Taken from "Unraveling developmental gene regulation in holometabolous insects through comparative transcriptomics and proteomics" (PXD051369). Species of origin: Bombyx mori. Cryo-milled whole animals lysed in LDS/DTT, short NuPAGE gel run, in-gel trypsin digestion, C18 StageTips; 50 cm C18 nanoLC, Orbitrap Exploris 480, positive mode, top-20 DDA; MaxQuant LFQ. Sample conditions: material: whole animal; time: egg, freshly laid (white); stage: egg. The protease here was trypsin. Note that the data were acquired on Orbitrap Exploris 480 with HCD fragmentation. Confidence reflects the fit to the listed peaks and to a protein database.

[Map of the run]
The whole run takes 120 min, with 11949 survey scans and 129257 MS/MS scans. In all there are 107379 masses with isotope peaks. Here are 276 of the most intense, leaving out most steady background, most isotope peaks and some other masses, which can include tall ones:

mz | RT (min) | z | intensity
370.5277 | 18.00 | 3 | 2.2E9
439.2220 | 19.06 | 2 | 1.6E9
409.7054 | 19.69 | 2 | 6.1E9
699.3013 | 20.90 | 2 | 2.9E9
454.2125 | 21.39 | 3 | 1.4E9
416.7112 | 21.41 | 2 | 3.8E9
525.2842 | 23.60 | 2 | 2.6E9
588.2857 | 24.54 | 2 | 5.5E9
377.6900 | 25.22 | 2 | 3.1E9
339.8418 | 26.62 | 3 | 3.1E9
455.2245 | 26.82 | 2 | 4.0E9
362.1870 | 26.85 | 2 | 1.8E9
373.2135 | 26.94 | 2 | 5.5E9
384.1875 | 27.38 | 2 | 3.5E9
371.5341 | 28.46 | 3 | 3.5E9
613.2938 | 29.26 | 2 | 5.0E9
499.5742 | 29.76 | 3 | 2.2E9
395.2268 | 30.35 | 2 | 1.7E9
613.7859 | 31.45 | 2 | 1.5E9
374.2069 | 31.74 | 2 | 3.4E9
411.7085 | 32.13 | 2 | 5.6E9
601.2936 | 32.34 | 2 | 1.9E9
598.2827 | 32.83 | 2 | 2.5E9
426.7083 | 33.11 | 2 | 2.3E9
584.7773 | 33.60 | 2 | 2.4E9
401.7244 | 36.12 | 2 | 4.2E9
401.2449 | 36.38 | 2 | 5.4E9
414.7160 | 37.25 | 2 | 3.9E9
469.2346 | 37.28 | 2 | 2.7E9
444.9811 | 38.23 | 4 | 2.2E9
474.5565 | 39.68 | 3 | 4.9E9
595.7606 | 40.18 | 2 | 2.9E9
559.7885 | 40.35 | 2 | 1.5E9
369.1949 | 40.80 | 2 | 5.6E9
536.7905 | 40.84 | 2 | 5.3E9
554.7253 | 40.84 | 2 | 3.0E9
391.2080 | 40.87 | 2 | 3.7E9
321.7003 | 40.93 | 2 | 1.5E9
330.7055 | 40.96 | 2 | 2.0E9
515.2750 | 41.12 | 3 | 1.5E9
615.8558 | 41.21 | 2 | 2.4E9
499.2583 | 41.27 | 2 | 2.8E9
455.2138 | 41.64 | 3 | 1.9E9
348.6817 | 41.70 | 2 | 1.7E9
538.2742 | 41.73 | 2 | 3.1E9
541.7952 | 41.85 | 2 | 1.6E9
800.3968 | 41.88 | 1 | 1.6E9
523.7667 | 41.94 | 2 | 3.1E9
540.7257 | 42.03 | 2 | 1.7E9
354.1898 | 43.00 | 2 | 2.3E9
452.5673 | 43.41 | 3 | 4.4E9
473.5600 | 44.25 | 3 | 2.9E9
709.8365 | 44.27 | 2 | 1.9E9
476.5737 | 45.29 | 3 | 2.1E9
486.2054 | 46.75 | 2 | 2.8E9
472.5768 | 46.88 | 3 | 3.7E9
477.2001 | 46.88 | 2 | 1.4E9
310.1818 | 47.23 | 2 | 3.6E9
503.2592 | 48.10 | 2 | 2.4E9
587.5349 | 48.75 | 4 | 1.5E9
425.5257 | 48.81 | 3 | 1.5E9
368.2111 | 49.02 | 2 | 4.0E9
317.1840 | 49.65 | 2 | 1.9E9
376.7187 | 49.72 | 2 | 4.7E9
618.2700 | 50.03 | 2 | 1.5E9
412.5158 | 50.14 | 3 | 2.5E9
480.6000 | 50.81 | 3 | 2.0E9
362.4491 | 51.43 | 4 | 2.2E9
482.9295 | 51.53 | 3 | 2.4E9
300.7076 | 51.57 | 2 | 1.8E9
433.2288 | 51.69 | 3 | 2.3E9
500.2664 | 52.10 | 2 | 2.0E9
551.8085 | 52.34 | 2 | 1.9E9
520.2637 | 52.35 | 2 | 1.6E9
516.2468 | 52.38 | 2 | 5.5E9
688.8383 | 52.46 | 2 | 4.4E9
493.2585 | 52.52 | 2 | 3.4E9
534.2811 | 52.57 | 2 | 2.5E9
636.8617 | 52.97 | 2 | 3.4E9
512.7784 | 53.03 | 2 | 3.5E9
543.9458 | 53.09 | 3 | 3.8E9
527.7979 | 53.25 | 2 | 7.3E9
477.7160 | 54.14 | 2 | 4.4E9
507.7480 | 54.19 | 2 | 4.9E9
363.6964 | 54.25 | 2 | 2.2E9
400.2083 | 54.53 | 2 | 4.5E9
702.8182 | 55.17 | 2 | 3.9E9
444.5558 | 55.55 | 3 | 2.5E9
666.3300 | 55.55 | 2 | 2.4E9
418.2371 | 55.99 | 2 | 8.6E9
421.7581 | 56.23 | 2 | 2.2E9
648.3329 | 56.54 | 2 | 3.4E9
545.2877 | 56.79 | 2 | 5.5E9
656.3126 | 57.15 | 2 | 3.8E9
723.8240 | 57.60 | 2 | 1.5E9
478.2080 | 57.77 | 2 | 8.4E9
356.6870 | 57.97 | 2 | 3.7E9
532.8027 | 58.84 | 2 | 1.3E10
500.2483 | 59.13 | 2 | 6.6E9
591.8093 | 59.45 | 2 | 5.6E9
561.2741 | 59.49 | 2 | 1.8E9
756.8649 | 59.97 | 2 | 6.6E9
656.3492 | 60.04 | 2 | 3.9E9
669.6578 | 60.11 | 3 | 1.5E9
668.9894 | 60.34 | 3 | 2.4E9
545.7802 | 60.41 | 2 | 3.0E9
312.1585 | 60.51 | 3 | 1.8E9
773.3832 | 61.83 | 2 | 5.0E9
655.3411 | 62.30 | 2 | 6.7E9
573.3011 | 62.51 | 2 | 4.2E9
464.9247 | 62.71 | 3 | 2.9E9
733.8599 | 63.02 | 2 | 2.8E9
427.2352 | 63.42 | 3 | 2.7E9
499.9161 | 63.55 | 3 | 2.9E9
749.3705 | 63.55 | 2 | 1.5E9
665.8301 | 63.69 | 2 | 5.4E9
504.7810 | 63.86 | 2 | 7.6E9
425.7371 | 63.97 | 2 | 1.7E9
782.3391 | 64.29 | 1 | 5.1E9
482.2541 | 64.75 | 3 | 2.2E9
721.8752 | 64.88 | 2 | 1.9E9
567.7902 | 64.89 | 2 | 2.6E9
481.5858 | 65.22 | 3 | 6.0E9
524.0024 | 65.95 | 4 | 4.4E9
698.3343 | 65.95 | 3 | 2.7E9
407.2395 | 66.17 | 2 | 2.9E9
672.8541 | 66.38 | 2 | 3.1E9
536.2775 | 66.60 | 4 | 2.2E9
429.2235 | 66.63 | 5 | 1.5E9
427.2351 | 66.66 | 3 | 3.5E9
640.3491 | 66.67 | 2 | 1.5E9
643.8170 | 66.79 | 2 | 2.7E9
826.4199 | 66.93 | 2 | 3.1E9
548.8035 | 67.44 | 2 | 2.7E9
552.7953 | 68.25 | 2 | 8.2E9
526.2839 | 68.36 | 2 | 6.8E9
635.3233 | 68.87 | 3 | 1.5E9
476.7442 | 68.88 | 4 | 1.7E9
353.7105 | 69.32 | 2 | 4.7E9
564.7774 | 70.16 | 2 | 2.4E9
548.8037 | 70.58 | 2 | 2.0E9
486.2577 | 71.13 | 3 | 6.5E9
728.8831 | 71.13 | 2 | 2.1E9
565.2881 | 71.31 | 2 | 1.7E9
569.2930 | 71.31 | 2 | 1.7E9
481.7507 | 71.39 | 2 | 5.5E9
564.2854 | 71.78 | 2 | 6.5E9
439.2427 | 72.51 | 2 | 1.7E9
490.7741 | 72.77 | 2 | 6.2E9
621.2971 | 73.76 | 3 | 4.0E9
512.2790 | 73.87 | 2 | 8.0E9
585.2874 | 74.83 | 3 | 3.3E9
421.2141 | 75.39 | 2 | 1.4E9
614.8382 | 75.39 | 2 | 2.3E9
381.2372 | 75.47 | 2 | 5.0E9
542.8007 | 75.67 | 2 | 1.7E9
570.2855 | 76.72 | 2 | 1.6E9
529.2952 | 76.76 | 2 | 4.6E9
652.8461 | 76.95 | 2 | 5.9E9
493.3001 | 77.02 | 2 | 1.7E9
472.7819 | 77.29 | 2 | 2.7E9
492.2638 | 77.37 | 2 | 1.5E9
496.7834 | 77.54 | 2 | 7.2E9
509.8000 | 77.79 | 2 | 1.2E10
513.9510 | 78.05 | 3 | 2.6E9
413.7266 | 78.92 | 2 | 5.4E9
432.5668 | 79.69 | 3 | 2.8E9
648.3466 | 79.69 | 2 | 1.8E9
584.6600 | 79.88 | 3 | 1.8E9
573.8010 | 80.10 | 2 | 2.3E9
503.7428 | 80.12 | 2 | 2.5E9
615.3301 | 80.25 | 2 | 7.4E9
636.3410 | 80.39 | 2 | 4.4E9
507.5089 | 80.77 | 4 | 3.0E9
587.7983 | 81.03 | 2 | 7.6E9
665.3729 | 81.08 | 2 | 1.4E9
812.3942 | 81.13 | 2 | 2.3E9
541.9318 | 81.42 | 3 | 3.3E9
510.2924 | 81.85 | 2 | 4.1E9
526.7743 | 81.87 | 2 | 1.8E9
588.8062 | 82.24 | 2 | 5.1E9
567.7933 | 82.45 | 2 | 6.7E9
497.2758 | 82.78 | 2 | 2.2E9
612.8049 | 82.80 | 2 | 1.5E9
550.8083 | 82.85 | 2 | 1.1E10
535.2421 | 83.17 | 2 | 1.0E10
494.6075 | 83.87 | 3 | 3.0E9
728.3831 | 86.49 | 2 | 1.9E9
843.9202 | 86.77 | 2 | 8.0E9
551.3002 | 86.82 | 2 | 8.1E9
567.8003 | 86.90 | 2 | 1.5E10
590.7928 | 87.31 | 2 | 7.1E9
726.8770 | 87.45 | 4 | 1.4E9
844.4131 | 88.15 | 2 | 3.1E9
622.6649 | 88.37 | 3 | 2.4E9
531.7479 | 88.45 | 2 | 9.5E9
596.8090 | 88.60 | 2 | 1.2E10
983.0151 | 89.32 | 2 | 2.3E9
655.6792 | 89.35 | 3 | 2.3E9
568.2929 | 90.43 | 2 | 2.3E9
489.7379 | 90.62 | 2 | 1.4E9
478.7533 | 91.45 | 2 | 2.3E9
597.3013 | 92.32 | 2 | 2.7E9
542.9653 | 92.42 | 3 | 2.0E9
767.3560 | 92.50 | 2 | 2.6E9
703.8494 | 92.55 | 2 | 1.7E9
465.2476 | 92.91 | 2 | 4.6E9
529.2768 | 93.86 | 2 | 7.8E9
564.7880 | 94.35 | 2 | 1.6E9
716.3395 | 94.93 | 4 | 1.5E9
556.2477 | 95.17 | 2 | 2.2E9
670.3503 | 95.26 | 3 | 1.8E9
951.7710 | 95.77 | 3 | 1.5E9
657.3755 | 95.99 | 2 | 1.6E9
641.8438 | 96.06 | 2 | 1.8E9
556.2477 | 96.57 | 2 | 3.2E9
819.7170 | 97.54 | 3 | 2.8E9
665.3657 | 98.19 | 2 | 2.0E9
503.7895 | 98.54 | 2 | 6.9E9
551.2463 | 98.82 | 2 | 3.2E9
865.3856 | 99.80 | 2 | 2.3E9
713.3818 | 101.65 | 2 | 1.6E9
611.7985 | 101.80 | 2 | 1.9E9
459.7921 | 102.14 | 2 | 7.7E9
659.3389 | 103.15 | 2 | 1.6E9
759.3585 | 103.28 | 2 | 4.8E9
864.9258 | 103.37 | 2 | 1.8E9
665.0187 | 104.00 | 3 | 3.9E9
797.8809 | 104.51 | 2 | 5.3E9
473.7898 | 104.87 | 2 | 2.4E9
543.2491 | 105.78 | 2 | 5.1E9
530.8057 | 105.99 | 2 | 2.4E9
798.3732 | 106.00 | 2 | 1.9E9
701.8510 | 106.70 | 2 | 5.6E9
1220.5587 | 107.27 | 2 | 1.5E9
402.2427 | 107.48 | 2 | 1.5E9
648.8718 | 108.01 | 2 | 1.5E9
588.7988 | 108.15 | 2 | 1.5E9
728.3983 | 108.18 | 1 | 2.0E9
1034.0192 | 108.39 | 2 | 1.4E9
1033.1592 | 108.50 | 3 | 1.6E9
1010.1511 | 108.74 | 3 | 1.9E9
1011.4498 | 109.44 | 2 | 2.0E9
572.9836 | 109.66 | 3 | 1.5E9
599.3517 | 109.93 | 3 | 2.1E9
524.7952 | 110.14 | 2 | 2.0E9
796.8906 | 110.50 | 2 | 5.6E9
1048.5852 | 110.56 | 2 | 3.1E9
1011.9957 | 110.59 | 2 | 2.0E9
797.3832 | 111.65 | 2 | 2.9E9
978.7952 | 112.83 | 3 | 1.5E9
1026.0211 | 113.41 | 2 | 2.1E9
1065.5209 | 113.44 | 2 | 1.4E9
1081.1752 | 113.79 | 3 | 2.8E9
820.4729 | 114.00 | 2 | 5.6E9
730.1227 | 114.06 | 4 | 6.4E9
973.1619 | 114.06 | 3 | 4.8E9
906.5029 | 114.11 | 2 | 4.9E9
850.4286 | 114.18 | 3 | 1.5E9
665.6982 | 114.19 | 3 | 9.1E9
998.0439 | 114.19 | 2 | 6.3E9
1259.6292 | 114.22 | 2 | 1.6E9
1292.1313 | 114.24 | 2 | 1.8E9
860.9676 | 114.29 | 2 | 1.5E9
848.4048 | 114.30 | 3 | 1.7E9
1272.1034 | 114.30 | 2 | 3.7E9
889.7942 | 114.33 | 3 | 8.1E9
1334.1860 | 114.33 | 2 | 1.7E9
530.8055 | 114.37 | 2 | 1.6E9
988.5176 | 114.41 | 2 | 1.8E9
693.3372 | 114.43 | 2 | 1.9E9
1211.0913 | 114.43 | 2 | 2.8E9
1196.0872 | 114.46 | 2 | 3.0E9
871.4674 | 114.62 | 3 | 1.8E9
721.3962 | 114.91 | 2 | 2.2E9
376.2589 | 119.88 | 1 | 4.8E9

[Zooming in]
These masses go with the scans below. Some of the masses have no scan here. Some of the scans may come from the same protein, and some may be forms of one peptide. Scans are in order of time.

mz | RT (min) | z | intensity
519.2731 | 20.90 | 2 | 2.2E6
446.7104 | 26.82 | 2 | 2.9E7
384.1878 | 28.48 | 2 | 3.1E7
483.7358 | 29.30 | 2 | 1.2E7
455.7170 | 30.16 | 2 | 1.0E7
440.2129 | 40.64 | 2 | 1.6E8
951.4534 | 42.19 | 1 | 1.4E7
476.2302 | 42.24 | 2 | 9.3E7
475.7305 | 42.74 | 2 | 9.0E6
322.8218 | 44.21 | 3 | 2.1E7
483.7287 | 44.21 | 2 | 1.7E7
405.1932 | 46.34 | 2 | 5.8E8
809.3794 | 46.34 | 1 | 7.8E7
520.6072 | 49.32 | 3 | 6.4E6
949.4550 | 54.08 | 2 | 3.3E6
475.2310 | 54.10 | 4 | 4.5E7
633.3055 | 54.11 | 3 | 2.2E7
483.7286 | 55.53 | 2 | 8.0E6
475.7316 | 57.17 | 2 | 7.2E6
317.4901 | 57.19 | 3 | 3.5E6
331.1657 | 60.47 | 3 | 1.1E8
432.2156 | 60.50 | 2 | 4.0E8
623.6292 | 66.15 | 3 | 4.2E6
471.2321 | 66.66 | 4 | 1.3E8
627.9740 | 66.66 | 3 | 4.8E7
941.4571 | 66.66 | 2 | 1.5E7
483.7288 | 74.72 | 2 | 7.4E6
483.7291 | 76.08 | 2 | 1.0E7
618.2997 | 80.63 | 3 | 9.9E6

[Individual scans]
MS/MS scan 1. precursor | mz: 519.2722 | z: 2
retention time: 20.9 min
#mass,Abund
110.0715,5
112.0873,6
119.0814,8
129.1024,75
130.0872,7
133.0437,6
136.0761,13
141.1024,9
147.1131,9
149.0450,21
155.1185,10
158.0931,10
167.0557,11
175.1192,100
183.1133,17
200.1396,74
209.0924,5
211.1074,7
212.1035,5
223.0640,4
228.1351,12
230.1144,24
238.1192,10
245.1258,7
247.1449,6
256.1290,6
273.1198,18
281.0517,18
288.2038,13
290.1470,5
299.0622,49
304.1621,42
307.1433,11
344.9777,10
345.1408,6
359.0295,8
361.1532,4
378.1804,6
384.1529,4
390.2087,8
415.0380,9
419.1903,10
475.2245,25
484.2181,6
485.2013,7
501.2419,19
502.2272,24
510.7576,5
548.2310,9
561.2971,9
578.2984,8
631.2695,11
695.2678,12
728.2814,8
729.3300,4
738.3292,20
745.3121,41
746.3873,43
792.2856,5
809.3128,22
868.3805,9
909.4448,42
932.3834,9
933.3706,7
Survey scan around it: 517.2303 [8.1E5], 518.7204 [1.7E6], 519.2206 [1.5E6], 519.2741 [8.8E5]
Ranking:
1. KYGQSGEIR (near certain, 99%)
Protein: Vitellogenin (VG, Q27309)
Peak identities:
112.09,R-NH3 immonium
136.08,Y immonium
158.09,y1-NH3+
175.12,y1+
273.12,int GQS
288.20,y2+
510.76,precursor-NH3++
561.30,y5+
746.39,y7+
909.44,y8+

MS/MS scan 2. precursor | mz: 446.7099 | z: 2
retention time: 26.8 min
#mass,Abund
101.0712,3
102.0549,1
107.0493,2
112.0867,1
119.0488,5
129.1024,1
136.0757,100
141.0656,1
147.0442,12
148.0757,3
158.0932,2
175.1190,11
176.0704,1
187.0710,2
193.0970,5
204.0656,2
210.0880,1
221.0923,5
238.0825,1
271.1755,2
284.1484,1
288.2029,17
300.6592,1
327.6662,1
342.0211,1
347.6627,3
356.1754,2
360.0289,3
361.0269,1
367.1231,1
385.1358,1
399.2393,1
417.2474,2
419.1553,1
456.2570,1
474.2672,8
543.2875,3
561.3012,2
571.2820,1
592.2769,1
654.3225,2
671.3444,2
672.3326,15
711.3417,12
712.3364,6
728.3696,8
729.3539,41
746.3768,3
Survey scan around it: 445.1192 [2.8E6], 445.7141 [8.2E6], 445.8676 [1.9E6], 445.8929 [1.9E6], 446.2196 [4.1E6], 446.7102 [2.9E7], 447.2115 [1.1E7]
Against scan 1, the neutral mass is about 145.12 Da lighter. The peaks in common include that scan's y1+, y2+ and y5+.
Ranking:
1. YGQ(-nh3)SGEIR (likely, 75%)
Protein: Vitellogenin (VG, Q27309), if the peptide is right
Peak identities:
102.05,E immonium
112.09,R-NH3 immonium
136.08,Y immonium
158.09,y1-NH3+
175.12,y1+
187.07,int GE
193.10,a2+
221.09,b2+
271.18,y2-NH3+
288.20,y2+
327.67,y6-H2O++
356.18,y7-H2O++
385.14,int Q(-nh3)SGE
399.24,y3-H2O+
417.25,y3+
419.16,b4+
456.26,y4-H2O+
474.27,y4+
543.29,y5-H2O+
561.30,y5+
654.32,y6-H2O+
672.33,y6+
711.34,y7-H2O+
729.35,y7+

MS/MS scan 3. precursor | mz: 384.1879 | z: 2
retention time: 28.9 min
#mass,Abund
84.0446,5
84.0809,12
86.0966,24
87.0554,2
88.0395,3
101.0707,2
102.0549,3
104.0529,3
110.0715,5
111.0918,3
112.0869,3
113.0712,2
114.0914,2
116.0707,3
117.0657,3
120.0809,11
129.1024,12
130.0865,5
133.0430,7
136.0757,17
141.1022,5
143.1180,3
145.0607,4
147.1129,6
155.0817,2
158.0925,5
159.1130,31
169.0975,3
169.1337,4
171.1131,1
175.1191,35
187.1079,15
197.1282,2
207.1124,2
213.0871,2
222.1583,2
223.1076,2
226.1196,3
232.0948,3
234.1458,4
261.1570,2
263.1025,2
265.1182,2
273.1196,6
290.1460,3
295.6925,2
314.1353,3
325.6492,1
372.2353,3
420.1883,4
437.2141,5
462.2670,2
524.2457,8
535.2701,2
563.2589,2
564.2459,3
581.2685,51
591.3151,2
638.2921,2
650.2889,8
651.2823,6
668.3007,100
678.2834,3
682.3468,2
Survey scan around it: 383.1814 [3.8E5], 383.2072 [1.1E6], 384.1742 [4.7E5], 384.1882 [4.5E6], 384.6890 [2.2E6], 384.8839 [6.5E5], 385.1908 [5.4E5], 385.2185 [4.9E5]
Ranking:
1. VSGSFDR (near certain, 99%)
Protein: Vitellogenin (VG, Q27309)
Peak identities:
88.04,D immonium
112.09,R-NH3 immonium
117.07,int SG-CO
120.08,F immonium
145.06,int SG
158.09,y1-NH3+
159.11,a2+
169.10,b2-H2O+
175.12,y1+
187.11,b2+
226.12,b3-H2O+
232.09,int SGS
263.10,int FD
273.12,y2-NH3+
290.15,y2+
325.65,y6-H2O++
420.19,y3-NH3+
437.21,y3+
524.25,y4+
563.26,y5-H2O+
564.25,y5-NH3+
581.27,y5+
650.29,y6-H2O+
668.30,y6+

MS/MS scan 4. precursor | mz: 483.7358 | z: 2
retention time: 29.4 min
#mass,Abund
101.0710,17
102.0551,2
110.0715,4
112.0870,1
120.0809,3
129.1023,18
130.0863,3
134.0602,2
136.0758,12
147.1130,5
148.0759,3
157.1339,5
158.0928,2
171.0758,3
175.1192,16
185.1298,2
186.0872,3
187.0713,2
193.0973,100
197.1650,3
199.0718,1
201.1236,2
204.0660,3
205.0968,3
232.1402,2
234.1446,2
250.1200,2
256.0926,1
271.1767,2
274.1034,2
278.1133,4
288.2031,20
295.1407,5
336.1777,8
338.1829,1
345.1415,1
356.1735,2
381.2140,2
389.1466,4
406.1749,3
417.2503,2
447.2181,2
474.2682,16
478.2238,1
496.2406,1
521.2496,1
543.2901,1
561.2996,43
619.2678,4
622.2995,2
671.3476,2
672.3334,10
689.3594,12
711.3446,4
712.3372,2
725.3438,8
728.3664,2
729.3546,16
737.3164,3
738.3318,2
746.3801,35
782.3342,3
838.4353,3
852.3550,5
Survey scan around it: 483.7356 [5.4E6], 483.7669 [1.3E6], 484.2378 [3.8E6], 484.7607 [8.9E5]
Compared with scan 1, this peptide measures about 71.07 Da lighter. Shared peaks include that scan's y1+, y2+, y5+ and y7+.
Ranking:
1. (cam)-YGQSGEIR (likely, 70%)
Protein: Vitellogenin (VG, Q27309), if the peptide is right
Peak identities:
101.07,Q immonium
102.06,E immonium
112.09,R-NH3 immonium
136.08,Y immonium
158.09,y1-NH3+
175.12,y1+
186.09,int GQ
187.07,int GE
193.10,a1+
250.12,a2+
256.09,int SGE-H2O
271.18,y2-NH3+
274.10,int SGE
278.11,b2+
288.20,y2+
336.18,y6-H2O++
389.15,b3-NH3+
406.17,b3+
417.25,y3+
474.27,y4+
543.29,y5-H2O+
561.30,y5+
671.35,y6-H2O+
672.33,y6-NH3+
689.36,y6+
728.37,y7-H2O+
729.35,y7-NH3+
746.38,y7+

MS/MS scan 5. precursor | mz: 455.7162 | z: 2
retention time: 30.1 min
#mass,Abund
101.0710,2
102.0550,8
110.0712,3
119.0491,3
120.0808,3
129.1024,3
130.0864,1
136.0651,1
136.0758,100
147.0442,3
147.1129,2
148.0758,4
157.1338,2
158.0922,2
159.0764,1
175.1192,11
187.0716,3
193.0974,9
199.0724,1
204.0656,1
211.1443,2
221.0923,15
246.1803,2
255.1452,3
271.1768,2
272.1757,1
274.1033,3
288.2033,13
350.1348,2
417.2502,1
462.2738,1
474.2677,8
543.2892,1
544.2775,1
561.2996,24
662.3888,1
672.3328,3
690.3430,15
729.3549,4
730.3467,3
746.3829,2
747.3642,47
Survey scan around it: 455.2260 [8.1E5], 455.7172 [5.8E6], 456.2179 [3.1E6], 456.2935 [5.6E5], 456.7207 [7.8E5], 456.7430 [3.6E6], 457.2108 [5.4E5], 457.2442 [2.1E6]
Against scan 1, the neutral mass is about 127.11 Da lighter. Shared peaks include that scan's y1+, y2+ and y5+.
Ranking:
1. YGQ(deam)SGEIR (near certain, 99%)
Protein: Vitellogenin (VG, Q27309)
Peak identities:
102.06,E immonium
136.08,Y immonium
158.09,y1-NH3+
159.08,int GQ(deam)-CO
175.12,y1+
187.07,int GQ(deam)
193.10,a2+
221.09,b2+
271.18,y2-NH3+
274.10,int GQ(deam)S
288.20,y2+
350.13,b3+
417.25,y3+
474.27,y4+
543.29,y5-H2O+
544.28,y5-NH3+
561.30,y5+
672.33,y6-H2O+
690.34,y6+
729.35,y7-H2O+
747.36,y7+

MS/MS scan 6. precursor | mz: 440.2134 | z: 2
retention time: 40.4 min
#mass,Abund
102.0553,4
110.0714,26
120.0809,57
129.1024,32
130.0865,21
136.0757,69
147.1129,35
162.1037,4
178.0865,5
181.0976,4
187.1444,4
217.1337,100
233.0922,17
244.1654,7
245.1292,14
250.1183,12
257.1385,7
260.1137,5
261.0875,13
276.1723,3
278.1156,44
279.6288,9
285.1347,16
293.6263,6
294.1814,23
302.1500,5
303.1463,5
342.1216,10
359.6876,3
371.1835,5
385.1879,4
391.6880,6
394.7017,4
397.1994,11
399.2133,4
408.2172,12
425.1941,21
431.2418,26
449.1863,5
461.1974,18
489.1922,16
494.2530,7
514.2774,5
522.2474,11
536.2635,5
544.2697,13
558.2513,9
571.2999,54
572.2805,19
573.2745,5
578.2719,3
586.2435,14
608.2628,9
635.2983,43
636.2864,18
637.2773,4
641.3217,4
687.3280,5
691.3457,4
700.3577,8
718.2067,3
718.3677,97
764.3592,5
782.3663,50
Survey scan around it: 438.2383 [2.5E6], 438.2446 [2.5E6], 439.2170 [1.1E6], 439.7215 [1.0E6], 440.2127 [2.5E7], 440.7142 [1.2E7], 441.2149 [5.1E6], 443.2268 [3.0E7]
Ranking:
1. PFGM(ox)HFK (near certain, 99%)
Protein: Vitellogenin (VG, Q27309)
Peak identities:
110.07,H immonium
120.08,F immonium
129.10,y1-H2O+
130.09,y1-NH3+
147.11,y1+
217.13,a2+
245.13,b2+
276.17,y2-H2O+
293.63,b5++
294.18,y2+
302.15,b3+
342.12,int GM(ox)H
359.69,y6-CH4SO++
385.19,b4-CH4SO+
391.69,y6++
408.22,precursor-CH4SO++
431.24,y3+
449.19,b4+
489.19,int FGM(ox)H
514.28,y4-CH4SO+
522.25,b5-CH4SO+
558.25,a5+
571.30,y5-CH4SO+
578.27,y4+
586.24,b5+
635.30,y5+
718.37,y6-CH4SO+
782.37,y6+

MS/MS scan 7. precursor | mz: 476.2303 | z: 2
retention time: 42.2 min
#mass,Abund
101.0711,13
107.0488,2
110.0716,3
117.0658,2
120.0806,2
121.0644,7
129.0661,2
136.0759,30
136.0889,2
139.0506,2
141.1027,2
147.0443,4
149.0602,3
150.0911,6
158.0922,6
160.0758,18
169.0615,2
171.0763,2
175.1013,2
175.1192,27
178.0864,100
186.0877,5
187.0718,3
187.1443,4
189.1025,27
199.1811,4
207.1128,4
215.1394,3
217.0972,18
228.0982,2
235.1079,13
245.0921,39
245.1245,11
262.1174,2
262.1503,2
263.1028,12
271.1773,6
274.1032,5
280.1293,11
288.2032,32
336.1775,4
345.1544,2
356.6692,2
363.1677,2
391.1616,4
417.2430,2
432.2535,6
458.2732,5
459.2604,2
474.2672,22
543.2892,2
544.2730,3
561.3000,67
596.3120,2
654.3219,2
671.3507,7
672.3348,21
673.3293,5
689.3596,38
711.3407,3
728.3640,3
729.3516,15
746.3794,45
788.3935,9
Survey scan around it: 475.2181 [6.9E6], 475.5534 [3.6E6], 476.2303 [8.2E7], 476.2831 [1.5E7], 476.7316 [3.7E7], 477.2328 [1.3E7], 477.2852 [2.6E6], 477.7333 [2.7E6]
Against scan 5, this peptide measures about 41.03 Da heavier. Recurring here: that scan's y1+, y2+, y3+, y4+ and y5+. Shifted by that mass: that scan's b3+ to 391.16.
Ranking:
1. (ac)-YGQSGEIR (very likely, 85%)
Protein: Vitellogenin (VG, Q27309)
Peak identities:
101.07,Q immonium
136.08,Y immonium
158.09,y1-NH3+
169.06,int GE-H2O
175.12,y1+
178.09,a1+
186.09,int GQ
187.07,int GE
235.11,a2+
245.09,b2-H2O+
263.10,b2+
271.18,y2-NH3+
274.10,int SGE
288.20,y2+
336.18,y6-H2O++
363.17,a3+
391.16,b3+
417.24,y3+
474.27,y4+
543.29,y5-H2O+
544.27,y5-NH3+
561.30,y5+
671.35,y6-H2O+
672.33,y6-NH3+
689.36,y6+
728.36,y7-H2O+
729.35,y7-NH3+
746.38,y7+

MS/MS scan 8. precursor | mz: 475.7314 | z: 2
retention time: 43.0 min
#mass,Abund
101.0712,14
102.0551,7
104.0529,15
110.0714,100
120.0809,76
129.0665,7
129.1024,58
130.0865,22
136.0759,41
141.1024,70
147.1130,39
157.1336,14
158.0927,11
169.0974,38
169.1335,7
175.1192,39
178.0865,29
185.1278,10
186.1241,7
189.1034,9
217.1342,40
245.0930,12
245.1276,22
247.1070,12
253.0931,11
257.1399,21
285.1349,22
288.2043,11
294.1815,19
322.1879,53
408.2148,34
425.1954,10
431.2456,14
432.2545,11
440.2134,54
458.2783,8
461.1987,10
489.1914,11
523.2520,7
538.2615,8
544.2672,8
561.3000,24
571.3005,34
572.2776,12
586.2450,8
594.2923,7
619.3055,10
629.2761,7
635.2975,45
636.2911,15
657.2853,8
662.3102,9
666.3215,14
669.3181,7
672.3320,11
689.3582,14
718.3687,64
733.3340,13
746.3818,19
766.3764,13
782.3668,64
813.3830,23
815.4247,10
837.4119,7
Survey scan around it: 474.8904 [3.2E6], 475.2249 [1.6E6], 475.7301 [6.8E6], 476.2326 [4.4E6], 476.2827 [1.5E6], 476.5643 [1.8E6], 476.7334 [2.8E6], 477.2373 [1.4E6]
Against scan 6, the neutral mass is about 71.04 Da heavier. Recurring here: that scan's y1+, y2+, y3+, y5+ and y6+. Moved by the same mass: scan 6's b5+ to 657.29 (b6+ here).
Ranking:
1. APFGM(ox)HFK (likely, 75%)
Protein: Vitellogenin (VG, Q27309), if the peptide is right
Peak identities:
104.05,M immonium
110.07,H immonium
120.08,F immonium
129.10,y1-H2O+
130.09,y1-NH3+
141.10,a2+
147.11,y1+
169.10,b2+
294.18,y2+
408.21,y7-CH4SO++
431.25,y3+
440.21,y7++
489.19,int FGM(ox)H
571.30,y5-CH4SO+
586.25,int PFGM(ox)H
635.30,y5+
657.29,b6+
718.37,y6-CH4SO+
782.37,y6+
815.42,y7-CH4SO+

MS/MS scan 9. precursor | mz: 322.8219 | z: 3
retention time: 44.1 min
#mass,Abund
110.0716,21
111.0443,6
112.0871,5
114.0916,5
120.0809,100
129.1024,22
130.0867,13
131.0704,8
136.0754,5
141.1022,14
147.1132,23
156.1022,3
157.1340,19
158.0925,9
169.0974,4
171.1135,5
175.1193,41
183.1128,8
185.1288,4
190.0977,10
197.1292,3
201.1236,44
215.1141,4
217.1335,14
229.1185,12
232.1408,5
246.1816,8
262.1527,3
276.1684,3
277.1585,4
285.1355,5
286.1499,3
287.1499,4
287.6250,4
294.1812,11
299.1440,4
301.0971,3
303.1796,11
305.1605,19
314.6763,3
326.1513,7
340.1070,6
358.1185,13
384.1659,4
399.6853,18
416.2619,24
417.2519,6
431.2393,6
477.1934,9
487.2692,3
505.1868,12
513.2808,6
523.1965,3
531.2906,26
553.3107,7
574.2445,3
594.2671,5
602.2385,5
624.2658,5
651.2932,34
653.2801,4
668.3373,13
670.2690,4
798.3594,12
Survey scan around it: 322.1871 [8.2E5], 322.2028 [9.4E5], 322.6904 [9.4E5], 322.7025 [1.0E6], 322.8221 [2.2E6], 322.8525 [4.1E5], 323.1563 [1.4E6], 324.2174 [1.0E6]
Against scan 6, the neutral mass is about 87.03 Da heavier. The peaks in common include scan 6's y1+, y2+ and y3+.
Ranking:
1. APFGM(diox)HFK (very likely, 90%)
Protein: Vitellogenin (VG, Q27309)
Peak identities:
110.07,H immonium
120.08,F immonium
129.10,y1-H2O+
130.09,y1-NH3+
141.10,a2+
147.11,y1+
169.10,b2+
276.17,y2-H2O+
277.16,y2-NH3+
294.18,y2+
299.14,y7+++
326.15,y5++
358.12,int GM(diox)H
399.69,y6++
431.24,y3+
505.19,int FGM(diox)H
594.27,y4+
602.24,int PFGM(diox)H
651.29,y5+
798.36,y6+

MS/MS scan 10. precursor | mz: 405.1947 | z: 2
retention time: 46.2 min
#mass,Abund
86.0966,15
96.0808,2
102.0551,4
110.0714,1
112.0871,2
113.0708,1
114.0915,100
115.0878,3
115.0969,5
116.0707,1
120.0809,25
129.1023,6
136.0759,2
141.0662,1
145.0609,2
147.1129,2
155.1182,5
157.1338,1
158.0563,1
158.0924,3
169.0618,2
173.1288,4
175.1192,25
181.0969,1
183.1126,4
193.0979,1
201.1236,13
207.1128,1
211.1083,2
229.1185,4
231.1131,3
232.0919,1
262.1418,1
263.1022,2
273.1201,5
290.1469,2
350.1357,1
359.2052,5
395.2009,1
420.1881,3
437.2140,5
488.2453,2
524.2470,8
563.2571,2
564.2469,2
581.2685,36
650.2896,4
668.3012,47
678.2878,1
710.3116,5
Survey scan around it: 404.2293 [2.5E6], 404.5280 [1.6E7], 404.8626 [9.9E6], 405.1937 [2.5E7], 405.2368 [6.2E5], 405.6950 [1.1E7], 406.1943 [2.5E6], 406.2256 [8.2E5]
Against scan 3, this peptide measures about 42.01 Da heavier. Shared peaks include scan 3's y1+, y2+, y3+, y4+, y5+ and y6+. Moved by the same mass: scan 3's b2+ to 229.12.
Ranking:
1. (ac)-VSGSFDR (very likely, 85%)
Protein: Vitellogenin (VG, Q27309)
Peak identities:
112.09,R-NH3 immonium
114.09,a1+
120.08,F immonium
145.06,int SG
158.09,y1-NH3+
175.12,y1+
201.12,a2+
211.11,b2-H2O+
229.12,b2+
232.09,int SGS
263.10,int FD
273.12,y2-NH3+
290.15,y2+
350.14,int SFD
420.19,y3-NH3+
437.21,y3+
524.25,y4+
563.26,y5-H2O+
564.25,y5-NH3+
581.27,y5+
650.29,y6-H2O+
668.30,y6+

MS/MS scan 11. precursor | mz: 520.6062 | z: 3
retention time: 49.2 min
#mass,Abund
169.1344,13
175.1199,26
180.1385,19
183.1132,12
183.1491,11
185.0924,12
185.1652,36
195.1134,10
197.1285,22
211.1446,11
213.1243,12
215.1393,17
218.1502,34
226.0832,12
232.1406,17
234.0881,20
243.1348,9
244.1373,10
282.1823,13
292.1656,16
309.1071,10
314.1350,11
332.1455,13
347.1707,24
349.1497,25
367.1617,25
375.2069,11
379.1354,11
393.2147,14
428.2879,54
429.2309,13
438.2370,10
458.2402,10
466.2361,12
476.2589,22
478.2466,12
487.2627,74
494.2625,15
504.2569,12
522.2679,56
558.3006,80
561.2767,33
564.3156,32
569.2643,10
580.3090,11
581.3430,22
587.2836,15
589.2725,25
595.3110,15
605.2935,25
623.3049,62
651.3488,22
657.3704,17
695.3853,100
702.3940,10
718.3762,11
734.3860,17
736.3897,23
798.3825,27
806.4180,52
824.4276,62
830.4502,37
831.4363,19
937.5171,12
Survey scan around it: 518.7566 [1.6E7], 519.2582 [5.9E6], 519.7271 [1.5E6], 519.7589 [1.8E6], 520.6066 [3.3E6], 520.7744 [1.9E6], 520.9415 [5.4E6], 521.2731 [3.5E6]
Ranking:
1. KYTTELENH(ox)PLAK (likely, 75%)
Protein: Vitellogenin (VG, Q27309), if the peptide is right
Peak identities:
218.15,y2+
282.18,int PLA
292.17,b2+
314.14,int TTE-H2O
332.15,int TTE
375.21,b3-H2O+
393.21,b3+
428.29,y4+
494.26,b4+
564.32,y5-NH3+
581.34,y5+
595.31,a5+
605.29,b5-H2O+
623.30,b5+
695.39,y6+
718.38,b6-H2O+
736.39,b6+
806.42,y7-H2O+
824.43,y7+
937.52,y8+

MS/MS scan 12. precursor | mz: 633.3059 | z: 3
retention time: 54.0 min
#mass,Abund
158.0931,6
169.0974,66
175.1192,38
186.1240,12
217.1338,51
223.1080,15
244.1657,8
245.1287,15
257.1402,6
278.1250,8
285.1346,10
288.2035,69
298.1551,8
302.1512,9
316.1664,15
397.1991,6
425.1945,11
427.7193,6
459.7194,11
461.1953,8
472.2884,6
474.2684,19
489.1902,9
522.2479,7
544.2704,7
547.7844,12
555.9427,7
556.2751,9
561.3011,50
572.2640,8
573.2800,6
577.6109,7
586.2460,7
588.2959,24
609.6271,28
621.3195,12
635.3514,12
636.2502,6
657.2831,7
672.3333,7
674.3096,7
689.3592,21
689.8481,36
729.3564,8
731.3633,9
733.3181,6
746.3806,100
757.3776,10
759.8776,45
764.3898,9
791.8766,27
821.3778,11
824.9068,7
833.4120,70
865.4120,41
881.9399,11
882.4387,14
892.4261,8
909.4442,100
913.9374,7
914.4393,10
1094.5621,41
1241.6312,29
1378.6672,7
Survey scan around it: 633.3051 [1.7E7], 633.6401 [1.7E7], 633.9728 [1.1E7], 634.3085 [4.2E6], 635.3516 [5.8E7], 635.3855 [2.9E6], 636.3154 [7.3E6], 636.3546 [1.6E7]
Compared with scan 1, the neutral mass is about 860.37 Da heavier. Shared peaks include that scan's y1+, y2+, y5+, y7+ and y8+.
Ranking:
1. APFGM(ox)HFK(cam)YGQSGEIR (very likely, 90%)
Protein: Vitellogenin (VG, Q27309)
Peak identities:
158.09,y1-NH3+
169.10,b2+
175.12,y1+
217.13,int PF-CO
245.13,int PF
257.14,int HF-CO
285.13,int HF
288.20,y2+
298.16,b3-H2O+
302.15,int PFG
316.17,b3+
474.27,y4+
489.19,int FGM(ox)H
544.27,y5-NH3+
547.78,y9++
561.30,y5+
586.25,int PFGM(ox)H
609.63,y15+++
621.32,y10++
657.28,b6+
672.33,y6-NH3+
689.36,y6+
689.85,y11++
729.36,y7-NH3+
733.32,int PFGM(ox)HF
746.38,y7+
759.88,y13-CH4SO++
791.88,y13++
833.41,y14-CH4SO++
865.41,y14++
881.94,y15-CH4SO++
882.44,y15-CH4SO++ M+1
892.43,y8-NH3+
909.44,y8+
913.94,y15++
914.44,y15++ M+1
1094.56,y9+
1241.63,y10+

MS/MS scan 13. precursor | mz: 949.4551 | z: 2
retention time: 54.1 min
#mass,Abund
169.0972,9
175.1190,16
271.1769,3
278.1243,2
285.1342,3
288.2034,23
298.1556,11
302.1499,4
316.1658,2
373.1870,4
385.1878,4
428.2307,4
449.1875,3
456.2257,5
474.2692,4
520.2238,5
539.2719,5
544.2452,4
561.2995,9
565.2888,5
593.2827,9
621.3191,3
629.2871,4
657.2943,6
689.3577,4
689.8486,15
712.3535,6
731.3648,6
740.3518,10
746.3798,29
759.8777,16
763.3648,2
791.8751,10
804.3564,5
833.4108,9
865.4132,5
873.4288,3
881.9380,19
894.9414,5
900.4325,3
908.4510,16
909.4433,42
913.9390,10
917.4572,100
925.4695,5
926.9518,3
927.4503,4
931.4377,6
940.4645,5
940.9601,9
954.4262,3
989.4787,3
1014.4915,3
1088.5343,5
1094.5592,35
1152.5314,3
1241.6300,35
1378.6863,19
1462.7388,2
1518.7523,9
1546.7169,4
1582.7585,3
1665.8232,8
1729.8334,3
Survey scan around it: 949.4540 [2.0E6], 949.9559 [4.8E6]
Same neutral mass as scan 12, at another charge and at about the same time. Shared peaks include that scan's y8+, y9+, y10+, y10++, y11++, y13++, y14++ and y15++.
Ranking:
1. APFGM(ox)HFK(cam)YGQSGEIR (very likely, 90%)
Protein: Vitellogenin (VG, Q27309)
Peak identities:
169.10,b2+
175.12,y1+
271.18,y2-NH3+
285.13,int HF
288.20,y2+
298.16,b3-H2O+
302.15,int PFG
316.17,b3+
373.19,b4+
449.19,int PFGM(ox)
456.23,b5-CH4SO+
474.27,y4+
520.22,b5+
539.27,y9-NH3++
561.30,y5+
593.28,b6-CH4SO+
621.32,y10++
689.36,y6+
689.85,y11++
731.36,y12-CH4SO++
740.35,b7-CH4SO+
746.38,y7+
759.88,y13-CH4SO++
763.36,y12++
791.88,y13++
804.36,b7+
833.41,y14-CH4SO++
865.41,y14++
881.94,y15-CH4SO++
909.44,y8+
913.94,y15++
917.46,precursor-CH4SO++
925.47,b8-CH4SO+
1088.53,b9-CH4SO+
1094.56,y9+
1152.53,b9+
1241.63,y10+
1378.69,y11+
1518.75,y13-CH4SO+
1546.72,b14-CH4SO+
1582.76,y13+
1665.82,y14-CH4SO+

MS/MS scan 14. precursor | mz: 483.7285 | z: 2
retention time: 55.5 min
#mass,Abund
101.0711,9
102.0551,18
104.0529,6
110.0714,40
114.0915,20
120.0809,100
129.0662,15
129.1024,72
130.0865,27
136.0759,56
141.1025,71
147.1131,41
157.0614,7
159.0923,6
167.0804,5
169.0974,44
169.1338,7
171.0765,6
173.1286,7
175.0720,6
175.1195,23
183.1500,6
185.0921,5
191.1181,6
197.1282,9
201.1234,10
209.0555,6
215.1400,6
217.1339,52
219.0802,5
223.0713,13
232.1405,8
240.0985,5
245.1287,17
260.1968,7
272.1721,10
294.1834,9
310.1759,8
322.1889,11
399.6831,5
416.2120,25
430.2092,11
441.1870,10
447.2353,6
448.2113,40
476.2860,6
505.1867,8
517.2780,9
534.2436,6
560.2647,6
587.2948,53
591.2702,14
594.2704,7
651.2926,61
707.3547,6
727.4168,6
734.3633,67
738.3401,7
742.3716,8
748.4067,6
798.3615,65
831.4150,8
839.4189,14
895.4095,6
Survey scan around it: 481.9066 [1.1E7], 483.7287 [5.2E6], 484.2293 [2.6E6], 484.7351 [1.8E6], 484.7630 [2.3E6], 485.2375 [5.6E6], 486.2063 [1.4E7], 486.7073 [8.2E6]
Against scan 13, the neutral mass is about 931.45 Da lighter. The peaks in common include scan 13's b2+. Moved by the same mass, divided by the ion's charge: that scan's y11+ to 447.24 (y3+ here), y13+ to 651.29 (y5+ here), y14++ to 399.68 (y6++ here), y15++ to 448.21 (y7++ here).
Ranking:
1. APFGM(ox)H(ox)FK (likely, 70%)
Protein: Vitellogenin (VG, Q27309), if the peptide is right
Peak identities:
104.05,M immonium
110.07,H immonium
120.08,F immonium
129.10,y1-H2O+
130.09,y1-NH3+
141.10,a2+
147.11,y1+
169.10,b2+
217.13,int PF-CO
245.13,int PF
294.18,y2+
399.68,y6++
416.21,y7-CH4SO++
430.21,y3-NH3+
447.24,y3+
448.21,y7++
505.19,int FGM(ox)H(ox)
587.29,y5-CH4SO+
594.27,y4+
651.29,y5+
734.36,y6-CH4SO+
798.36,y6+
831.42,y7-CH4SO+
895.41,y7+

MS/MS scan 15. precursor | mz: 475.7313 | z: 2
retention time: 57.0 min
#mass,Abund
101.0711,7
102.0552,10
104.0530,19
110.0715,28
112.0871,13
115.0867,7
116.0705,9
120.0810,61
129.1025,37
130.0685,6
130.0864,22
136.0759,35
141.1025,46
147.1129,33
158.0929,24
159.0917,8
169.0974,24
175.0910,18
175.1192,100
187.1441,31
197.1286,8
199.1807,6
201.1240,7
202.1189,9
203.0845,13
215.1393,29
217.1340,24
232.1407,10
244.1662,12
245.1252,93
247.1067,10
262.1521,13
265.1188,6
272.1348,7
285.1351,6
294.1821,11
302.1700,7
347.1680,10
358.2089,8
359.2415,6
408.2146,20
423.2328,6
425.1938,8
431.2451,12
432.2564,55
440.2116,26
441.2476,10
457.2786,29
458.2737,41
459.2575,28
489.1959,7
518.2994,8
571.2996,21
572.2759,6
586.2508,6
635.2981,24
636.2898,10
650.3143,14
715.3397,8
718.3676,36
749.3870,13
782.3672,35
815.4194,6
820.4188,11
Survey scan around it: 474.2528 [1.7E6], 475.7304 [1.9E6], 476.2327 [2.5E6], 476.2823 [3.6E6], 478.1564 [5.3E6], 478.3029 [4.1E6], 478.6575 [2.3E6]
Compared with scan 6, this peptide measures about 71.04 Da heavier. Recurring here: that scan's y1+, y2+, y3+, y5+ and y6+.
Ranking:
1. APFGM(ox)HFK (near certain, 99%)
Protein: Vitellogenin (VG, Q27309)
Peak identities:
104.05,M immonium
110.07,H immonium
120.08,F immonium
129.10,y1-H2O+
130.09,y1-NH3+
141.10,a2+
147.11,y1+
169.10,b2+
294.18,y2+
408.21,y7-CH4SO++
431.25,y3+
440.21,y7++
489.20,int FGM(ox)H
571.30,y5-CH4SO+
635.30,y5+
718.37,y6-CH4SO+
782.37,y6+
815.42,y7-CH4SO+

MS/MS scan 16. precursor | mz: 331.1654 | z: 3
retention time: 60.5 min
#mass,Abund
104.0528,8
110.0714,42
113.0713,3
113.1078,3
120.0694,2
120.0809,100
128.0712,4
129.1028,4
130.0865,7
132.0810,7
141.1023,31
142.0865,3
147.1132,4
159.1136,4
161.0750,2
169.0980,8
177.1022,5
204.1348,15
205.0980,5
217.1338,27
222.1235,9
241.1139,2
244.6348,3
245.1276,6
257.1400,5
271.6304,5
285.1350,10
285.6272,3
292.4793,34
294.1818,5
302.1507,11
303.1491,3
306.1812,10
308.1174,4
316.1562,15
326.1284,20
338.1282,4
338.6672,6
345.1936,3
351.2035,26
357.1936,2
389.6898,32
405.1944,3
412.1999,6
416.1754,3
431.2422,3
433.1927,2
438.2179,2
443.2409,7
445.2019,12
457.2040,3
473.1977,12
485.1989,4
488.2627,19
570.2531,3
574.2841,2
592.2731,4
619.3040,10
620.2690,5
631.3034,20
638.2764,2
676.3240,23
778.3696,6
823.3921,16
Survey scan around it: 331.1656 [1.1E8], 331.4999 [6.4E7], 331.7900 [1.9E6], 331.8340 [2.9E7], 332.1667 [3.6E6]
Relative to scan 9, the neutral mass is about 25.03 Da heavier. Recurring here: scan 9's b2+, y1+ and y2+. Moved by the same mass, divided by the ion's charge: scan 9's y4+ to 619.30, y5+ to 676.32, y5++ to 338.67, y6+ to 823.39, y6++ to 412.20.
Ranking:
1. APFGMH(cam)FK (likely, 70%)
Protein: Vitellogenin (VG, Q27309), if the peptide is right
Peak identities:
104.05,M immonium
110.07,H immonium
120.08,F immonium
129.10,y1-H2O+
130.09,y1-NH3+
141.10,a2+
147.11,y1+
169.10,b2+
177.10,int FG-CO
205.10,int FG
217.13,int PF-CO
244.63,y3++
245.13,int PF
294.18,y2+
302.15,int PFG
326.13,int MH(cam)
338.67,y5++
412.20,y6++
433.19,int PFGM
473.20,int MH(cam)F
488.26,y3+
619.30,y4+
676.32,y5+
823.39,y6+

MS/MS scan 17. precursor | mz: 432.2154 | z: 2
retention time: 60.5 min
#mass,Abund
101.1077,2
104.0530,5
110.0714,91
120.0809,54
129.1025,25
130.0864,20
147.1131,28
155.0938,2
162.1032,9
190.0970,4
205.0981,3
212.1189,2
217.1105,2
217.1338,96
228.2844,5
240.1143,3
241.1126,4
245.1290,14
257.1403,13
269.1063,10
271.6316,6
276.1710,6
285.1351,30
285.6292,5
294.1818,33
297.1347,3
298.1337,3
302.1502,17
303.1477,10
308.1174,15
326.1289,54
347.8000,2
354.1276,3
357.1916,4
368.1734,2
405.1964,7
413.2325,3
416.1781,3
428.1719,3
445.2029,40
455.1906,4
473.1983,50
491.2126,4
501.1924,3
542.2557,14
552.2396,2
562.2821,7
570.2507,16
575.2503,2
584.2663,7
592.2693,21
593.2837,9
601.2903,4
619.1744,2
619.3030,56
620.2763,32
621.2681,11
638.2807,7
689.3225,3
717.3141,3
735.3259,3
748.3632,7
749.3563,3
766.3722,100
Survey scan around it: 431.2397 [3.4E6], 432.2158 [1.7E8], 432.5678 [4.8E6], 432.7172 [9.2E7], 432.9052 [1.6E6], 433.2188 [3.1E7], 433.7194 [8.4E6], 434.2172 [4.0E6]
Relative to scan 6, this peptide measures about 16.00 Da lighter. Recurring here: scan 6's b2+, b3+, y1+ and y2+. Shifted by that mass, divided by the ion's charge: that scan's b5+ to 570.25, b5++ to 285.63, y4+ to 562.28, y5+ to 619.30, y6+ to 766.37.
Ranking:
1. PFGMHFK (very likely, 95%)
Protein: Vitellogenin (VG, Q27309)
Peak identities:
101.11,K immonium
104.05,M immonium
110.07,H immonium
120.08,F immonium
129.10,y1-H2O+
130.09,y1-NH3+
147.11,y1+
205.10,int FG
217.13,a2+
241.11,int MH-CO
245.13,b2+
257.14,int HF-CO
269.11,int MH
276.17,y2-H2O+
285.14,int HF
285.63,b5++
294.18,y2+
302.15,b3+
326.13,int GMH
413.23,y3-H2O+
416.18,int MHF
473.20,int FGMH
542.26,a5+
552.24,b5-H2O+
562.28,y4+
570.25,b5+
619.30,y5+
689.32,a6+
717.31,b6+
766.37,y6+

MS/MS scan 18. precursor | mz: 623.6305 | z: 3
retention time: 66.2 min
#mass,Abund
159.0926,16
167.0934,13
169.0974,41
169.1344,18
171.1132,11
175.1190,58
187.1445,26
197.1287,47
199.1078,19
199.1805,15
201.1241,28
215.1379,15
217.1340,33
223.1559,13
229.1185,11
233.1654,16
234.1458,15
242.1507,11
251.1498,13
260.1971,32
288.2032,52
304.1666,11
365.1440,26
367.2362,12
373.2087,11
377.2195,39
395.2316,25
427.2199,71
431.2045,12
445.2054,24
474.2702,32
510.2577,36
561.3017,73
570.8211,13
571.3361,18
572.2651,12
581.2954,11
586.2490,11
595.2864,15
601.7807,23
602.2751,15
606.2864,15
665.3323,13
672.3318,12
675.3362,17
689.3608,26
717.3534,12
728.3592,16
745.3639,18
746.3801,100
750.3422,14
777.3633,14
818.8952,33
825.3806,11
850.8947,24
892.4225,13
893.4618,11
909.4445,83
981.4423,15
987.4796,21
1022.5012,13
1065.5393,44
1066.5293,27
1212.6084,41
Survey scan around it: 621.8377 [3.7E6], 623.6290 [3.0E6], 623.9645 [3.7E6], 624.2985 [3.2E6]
Against scan 13, the neutral mass is about 29.03 Da lighter. Shared peaks include scan 13's b2+, y1+, y2+, y4+, y5+, y6+, y7+ and y8+. Shifted by that mass, divided by the ion's charge: scan 13's y9+ to 1065.54, y10+ to 1212.61, y11++ to 675.34, y13++ to 777.36, y14++ to 850.89.
Ranking:
1. APFGM(ox)HFK(fo)YGQSGEIR (very likely, 90%)
Protein: Vitellogenin (VG, Q27309)
Peak identities:
169.10,b2+
175.12,y1+
288.20,y2+
304.17,int FK(fo)
474.27,y4+
561.30,y5+
586.25,int PFGM(ox)H
672.33,y6-NH3+
675.34,y11++
689.36,y6+
745.36,y13-CH4SO++
746.38,y7+
777.36,y13++
818.90,y14-CH4SO++
850.89,y14++
892.42,y8-NH3+
909.44,y8+
1065.54,y9+
1212.61,y10+

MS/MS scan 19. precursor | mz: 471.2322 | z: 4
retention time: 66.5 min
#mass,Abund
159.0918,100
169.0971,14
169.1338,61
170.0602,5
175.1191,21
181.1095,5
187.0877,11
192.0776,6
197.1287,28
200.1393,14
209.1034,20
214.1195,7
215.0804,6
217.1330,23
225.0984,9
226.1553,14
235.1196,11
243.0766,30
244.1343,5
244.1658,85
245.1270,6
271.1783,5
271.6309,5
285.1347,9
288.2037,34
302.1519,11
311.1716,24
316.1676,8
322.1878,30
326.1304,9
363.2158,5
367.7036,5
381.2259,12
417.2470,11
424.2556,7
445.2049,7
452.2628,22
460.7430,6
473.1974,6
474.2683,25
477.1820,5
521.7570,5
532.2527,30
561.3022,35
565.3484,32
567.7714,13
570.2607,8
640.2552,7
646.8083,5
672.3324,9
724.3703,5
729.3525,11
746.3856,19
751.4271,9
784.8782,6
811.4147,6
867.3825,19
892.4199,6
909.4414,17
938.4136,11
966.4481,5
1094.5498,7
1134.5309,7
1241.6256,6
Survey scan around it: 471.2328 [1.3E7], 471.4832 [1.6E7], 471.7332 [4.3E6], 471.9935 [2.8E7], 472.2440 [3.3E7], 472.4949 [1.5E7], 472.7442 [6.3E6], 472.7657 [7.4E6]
Compared with scan 13, the neutral mass is about 16.00 Da lighter. Shared peaks include that scan's y1+, y2+, y4+, y5+, y7+, y8+, y9+ and y10+.
Ranking:
1. APFGMHFK(cam)YGQSGEIR (toss-up, 60%)
2. APFGMH(cam)FKYGQSGEIR (long shot, 10%)
These differ only in where the modification sits.
Protein: Vitellogenin (VG, Q27309), if the peptide is right
Peak identities (top candidate):
169.10,b2+
175.12,y1+
271.18,y2-NH3+
288.20,y2+
302.15,int PFG
316.17,b3+
326.13,int GMH
417.25,y3+
473.20,int FGMH
474.27,y4+
561.30,y5+
672.33,y6-NH3+
729.35,y7-NH3+
746.39,y7+
892.42,y8-NH3+
909.44,y8+
1094.55,y9+
1241.63,y10+

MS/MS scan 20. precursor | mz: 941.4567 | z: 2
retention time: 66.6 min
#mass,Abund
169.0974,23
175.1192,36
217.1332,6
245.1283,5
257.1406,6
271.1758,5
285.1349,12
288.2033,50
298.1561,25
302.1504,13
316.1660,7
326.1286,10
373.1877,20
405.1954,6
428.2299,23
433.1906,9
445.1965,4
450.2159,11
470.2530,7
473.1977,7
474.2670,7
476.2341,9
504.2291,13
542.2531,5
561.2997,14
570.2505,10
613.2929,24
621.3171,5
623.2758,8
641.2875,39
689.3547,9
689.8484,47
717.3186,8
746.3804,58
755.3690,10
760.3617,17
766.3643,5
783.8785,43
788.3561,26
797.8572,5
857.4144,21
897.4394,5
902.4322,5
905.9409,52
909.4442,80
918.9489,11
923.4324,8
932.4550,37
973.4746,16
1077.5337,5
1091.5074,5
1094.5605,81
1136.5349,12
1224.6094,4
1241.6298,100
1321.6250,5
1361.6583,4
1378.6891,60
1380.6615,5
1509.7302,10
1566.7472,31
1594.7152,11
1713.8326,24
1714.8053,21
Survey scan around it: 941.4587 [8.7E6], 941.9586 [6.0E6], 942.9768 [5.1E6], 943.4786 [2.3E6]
Against scan 13, the neutral mass is about 16.00 Da lighter. Shared peaks include that scan's y6+, y7+, y8+, y9+, y10+, y10++, y11+ and y11++. Moved by the same mass, divided by the ion's charge: that scan's b5+ to 504.23, b7+ to 788.36, b9+ to 1136.53, y12++ to 755.37, y13+ to 1566.75.
Ranking:
1. APFGMHFK(cam)YGQSGEIR (very likely, 90%)
Protein: Vitellogenin (VG, Q27309)
Peak identities:
169.10,b2+
175.12,y1+
217.13,int PF-CO
245.13,int PF
257.14,int HF-CO
271.18,y2-NH3+
285.13,int HF
288.20,y2+
298.16,b3-H2O+
302.15,int PFG
316.17,b3+
326.13,int GMH
373.19,b4+
433.19,int PFGM
470.25,int HFK(cam)
473.20,int FGMH
474.27,y4+
476.23,a5+
504.23,b5+
561.30,y5+
570.25,int PFGMH
613.29,a6+
621.32,y10++
623.28,b6-H2O+
641.29,b6+
689.35,y6+
689.85,y11++
717.32,int PFGMHF
746.38,y7+
755.37,y12++
760.36,a7+
783.88,y13++
788.36,b7+
797.86,b14++
857.41,y14++
905.94,y15++
909.44,y8+
932.46,precursor-H2O++
973.47,b8+
1077.53,y9-NH3+
1094.56,y9+
1136.53,b9+
1224.61,y10-NH3+
1241.63,y10+
1321.63,b11+
1361.66,y11-NH3+
1378.69,y11+
1509.73,y12+
1566.75,y13+
1594.72,b14+
1713.83,y14+

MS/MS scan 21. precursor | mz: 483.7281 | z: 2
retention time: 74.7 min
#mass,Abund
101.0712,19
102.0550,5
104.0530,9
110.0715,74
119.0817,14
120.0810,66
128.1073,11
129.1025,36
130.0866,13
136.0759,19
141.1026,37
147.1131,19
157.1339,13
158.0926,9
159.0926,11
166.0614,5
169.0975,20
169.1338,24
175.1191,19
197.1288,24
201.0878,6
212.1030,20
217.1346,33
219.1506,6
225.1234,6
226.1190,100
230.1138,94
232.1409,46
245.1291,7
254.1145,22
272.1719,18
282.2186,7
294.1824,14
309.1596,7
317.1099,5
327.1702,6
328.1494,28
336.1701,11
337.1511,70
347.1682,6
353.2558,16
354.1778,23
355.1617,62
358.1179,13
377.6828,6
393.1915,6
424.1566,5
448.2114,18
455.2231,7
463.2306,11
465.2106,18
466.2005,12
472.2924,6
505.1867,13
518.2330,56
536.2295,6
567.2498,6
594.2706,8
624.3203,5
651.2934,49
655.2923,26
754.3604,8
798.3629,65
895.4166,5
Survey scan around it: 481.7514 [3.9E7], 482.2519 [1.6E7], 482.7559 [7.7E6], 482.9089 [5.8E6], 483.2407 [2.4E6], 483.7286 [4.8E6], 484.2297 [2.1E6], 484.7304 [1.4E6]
The same neutral mass as scan 9, in a different charge state, but 31 min later. Shared peaks include that scan's b2+, y1+, y2+, y4+, y5+ and y6+.
Ranking:
1. APFGM(diox)HFK (toss-up, 60%)
Protein: Vitellogenin (VG, Q27309), if the peptide is right
Peak identities:
104.05,M immonium
110.07,H immonium
120.08,F immonium
129.10,y1-H2O+
130.09,y1-NH3+
141.10,a2+
147.11,y1+
169.10,b2+
294.18,y2+
358.12,int GM(diox)H
448.21,y7++
505.19,int FGM(diox)H
594.27,y4+
651.29,y5+
798.36,y6+
895.42,y7+

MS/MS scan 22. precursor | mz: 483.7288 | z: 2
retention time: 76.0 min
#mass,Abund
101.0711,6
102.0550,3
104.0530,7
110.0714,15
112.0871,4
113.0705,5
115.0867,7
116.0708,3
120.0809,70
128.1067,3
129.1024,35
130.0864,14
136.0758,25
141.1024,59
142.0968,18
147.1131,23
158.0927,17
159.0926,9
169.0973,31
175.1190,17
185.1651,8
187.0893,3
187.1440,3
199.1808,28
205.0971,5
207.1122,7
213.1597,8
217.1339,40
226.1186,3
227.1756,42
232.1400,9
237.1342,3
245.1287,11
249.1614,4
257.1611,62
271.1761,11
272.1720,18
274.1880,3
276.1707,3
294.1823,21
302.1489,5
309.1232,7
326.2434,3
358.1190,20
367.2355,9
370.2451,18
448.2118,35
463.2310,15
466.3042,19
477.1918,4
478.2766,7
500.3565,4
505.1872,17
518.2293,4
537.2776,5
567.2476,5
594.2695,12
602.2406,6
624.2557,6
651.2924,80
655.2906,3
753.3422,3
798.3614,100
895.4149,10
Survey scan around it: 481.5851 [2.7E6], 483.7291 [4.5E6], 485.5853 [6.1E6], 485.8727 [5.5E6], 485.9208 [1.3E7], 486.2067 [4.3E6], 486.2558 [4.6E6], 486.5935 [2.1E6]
Ranking: no reliable match

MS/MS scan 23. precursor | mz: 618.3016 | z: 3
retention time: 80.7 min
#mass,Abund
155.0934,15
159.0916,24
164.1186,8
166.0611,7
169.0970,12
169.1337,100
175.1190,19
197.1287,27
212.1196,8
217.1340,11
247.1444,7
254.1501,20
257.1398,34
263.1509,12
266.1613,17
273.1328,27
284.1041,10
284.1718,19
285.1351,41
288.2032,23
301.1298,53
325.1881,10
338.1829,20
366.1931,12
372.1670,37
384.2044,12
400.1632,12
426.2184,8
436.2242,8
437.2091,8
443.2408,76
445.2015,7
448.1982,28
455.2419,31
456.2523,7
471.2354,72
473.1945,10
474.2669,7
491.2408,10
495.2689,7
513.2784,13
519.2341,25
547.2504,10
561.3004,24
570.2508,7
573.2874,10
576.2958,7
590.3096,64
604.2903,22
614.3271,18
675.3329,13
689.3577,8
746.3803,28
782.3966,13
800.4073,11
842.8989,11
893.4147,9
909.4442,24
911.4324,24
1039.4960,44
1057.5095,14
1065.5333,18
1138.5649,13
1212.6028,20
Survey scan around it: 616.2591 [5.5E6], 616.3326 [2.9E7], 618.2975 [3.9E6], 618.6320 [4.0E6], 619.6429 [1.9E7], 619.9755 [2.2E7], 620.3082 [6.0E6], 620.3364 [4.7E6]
Relative to scan 18, this peptide measures about 15.99 Da lighter. Shared peaks include that scan's y4+, y5+, y6+, y7+, y8+, y9+, y10+ and y11++. Shifted by that mass, divided by the ion's charge: scan 18's y14++ to 842.90.
Ranking:
1. APFGMHFK(fo)YGQSGEIR (very likely, 90%)
Protein: Vitellogenin (VG, Q27309)
Peak identities:
169.10,b2+
175.12,y1+
288.20,y2+
456.25,y4-H2O+
474.27,y4+
561.30,y5+
675.33,y11++
689.36,y6+
746.38,y7+
842.90,y14++
909.44,y8+
1065.53,y9+
1212.60,y10+

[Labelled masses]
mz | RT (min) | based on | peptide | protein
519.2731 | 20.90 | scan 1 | KYGQSGEIR | VG
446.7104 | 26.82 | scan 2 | YGQ(-nh3)SGEIR (uncertain) | VG, if the peptide is right
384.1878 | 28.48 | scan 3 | VSGSFDR | VG
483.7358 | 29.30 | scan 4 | (cam)-YGQSGEIR (uncertain) | VG, if the peptide is right
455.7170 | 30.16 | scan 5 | YGQ(deam)SGEIR | VG
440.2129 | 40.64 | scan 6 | PFGM(ox)HFK | VG
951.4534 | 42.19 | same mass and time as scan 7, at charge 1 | (ac)-YGQSGEIR | VG
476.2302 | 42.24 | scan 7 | (ac)-YGQSGEIR | VG
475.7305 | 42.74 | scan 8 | APFGM(ox)HFK (uncertain) | VG, if the peptide is right
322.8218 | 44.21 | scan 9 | APFGM(diox)HFK | VG
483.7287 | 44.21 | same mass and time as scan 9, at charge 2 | APFGM(diox)HFK | VG
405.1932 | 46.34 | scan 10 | (ac)-VSGSFDR | VG
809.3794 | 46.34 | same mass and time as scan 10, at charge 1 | (ac)-VSGSFDR | VG
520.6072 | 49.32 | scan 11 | KYTTELENH(ox)PLAK (uncertain) | VG, if the peptide is right
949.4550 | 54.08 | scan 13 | APFGM(ox)HFK(cam)YGQSGEIR | VG
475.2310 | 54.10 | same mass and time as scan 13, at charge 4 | APFGM(ox)HFK(cam)YGQSGEIR | VG
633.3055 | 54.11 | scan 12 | APFGM(ox)HFK(cam)YGQSGEIR | VG
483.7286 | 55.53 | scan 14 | APFGM(ox)H(ox)FK (uncertain) | VG, if the peptide is right
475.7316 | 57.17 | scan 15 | APFGM(ox)HFK | VG
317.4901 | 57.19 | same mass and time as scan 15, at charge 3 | APFGM(ox)HFK | VG
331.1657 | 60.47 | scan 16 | APFGMH(cam)FK (uncertain) | VG, if the peptide is right
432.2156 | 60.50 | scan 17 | PFGMHFK | VG
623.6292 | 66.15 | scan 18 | APFGM(ox)HFK(fo)YGQSGEIR | VG
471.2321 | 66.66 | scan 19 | APFGMHFK(cam)YGQSGEIR (uncertain) | VG, if the peptide is right
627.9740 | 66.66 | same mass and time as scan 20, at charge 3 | APFGMHFK(cam)YGQSGEIR | VG
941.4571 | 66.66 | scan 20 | APFGMHFK(cam)YGQSGEIR | VG
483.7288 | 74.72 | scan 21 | APFGM(diox)HFK (uncertain) | VG, if the peptide is right
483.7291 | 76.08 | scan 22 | no label | -
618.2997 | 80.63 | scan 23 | APFGMHFK(fo)YGQSGEIR | VG

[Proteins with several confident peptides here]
- Scans 1, 3, 5, 6, 7, 9, 10, 12, 13, 15, 17, 18, 20 and 23: 6 peptides of Vitellogenin (VG, Q27309). These scans cover residues 1276-1298 of its 1782 residues. Scans 2, 4, 8, 11, 14, 16, 19 and 21 may belong here too.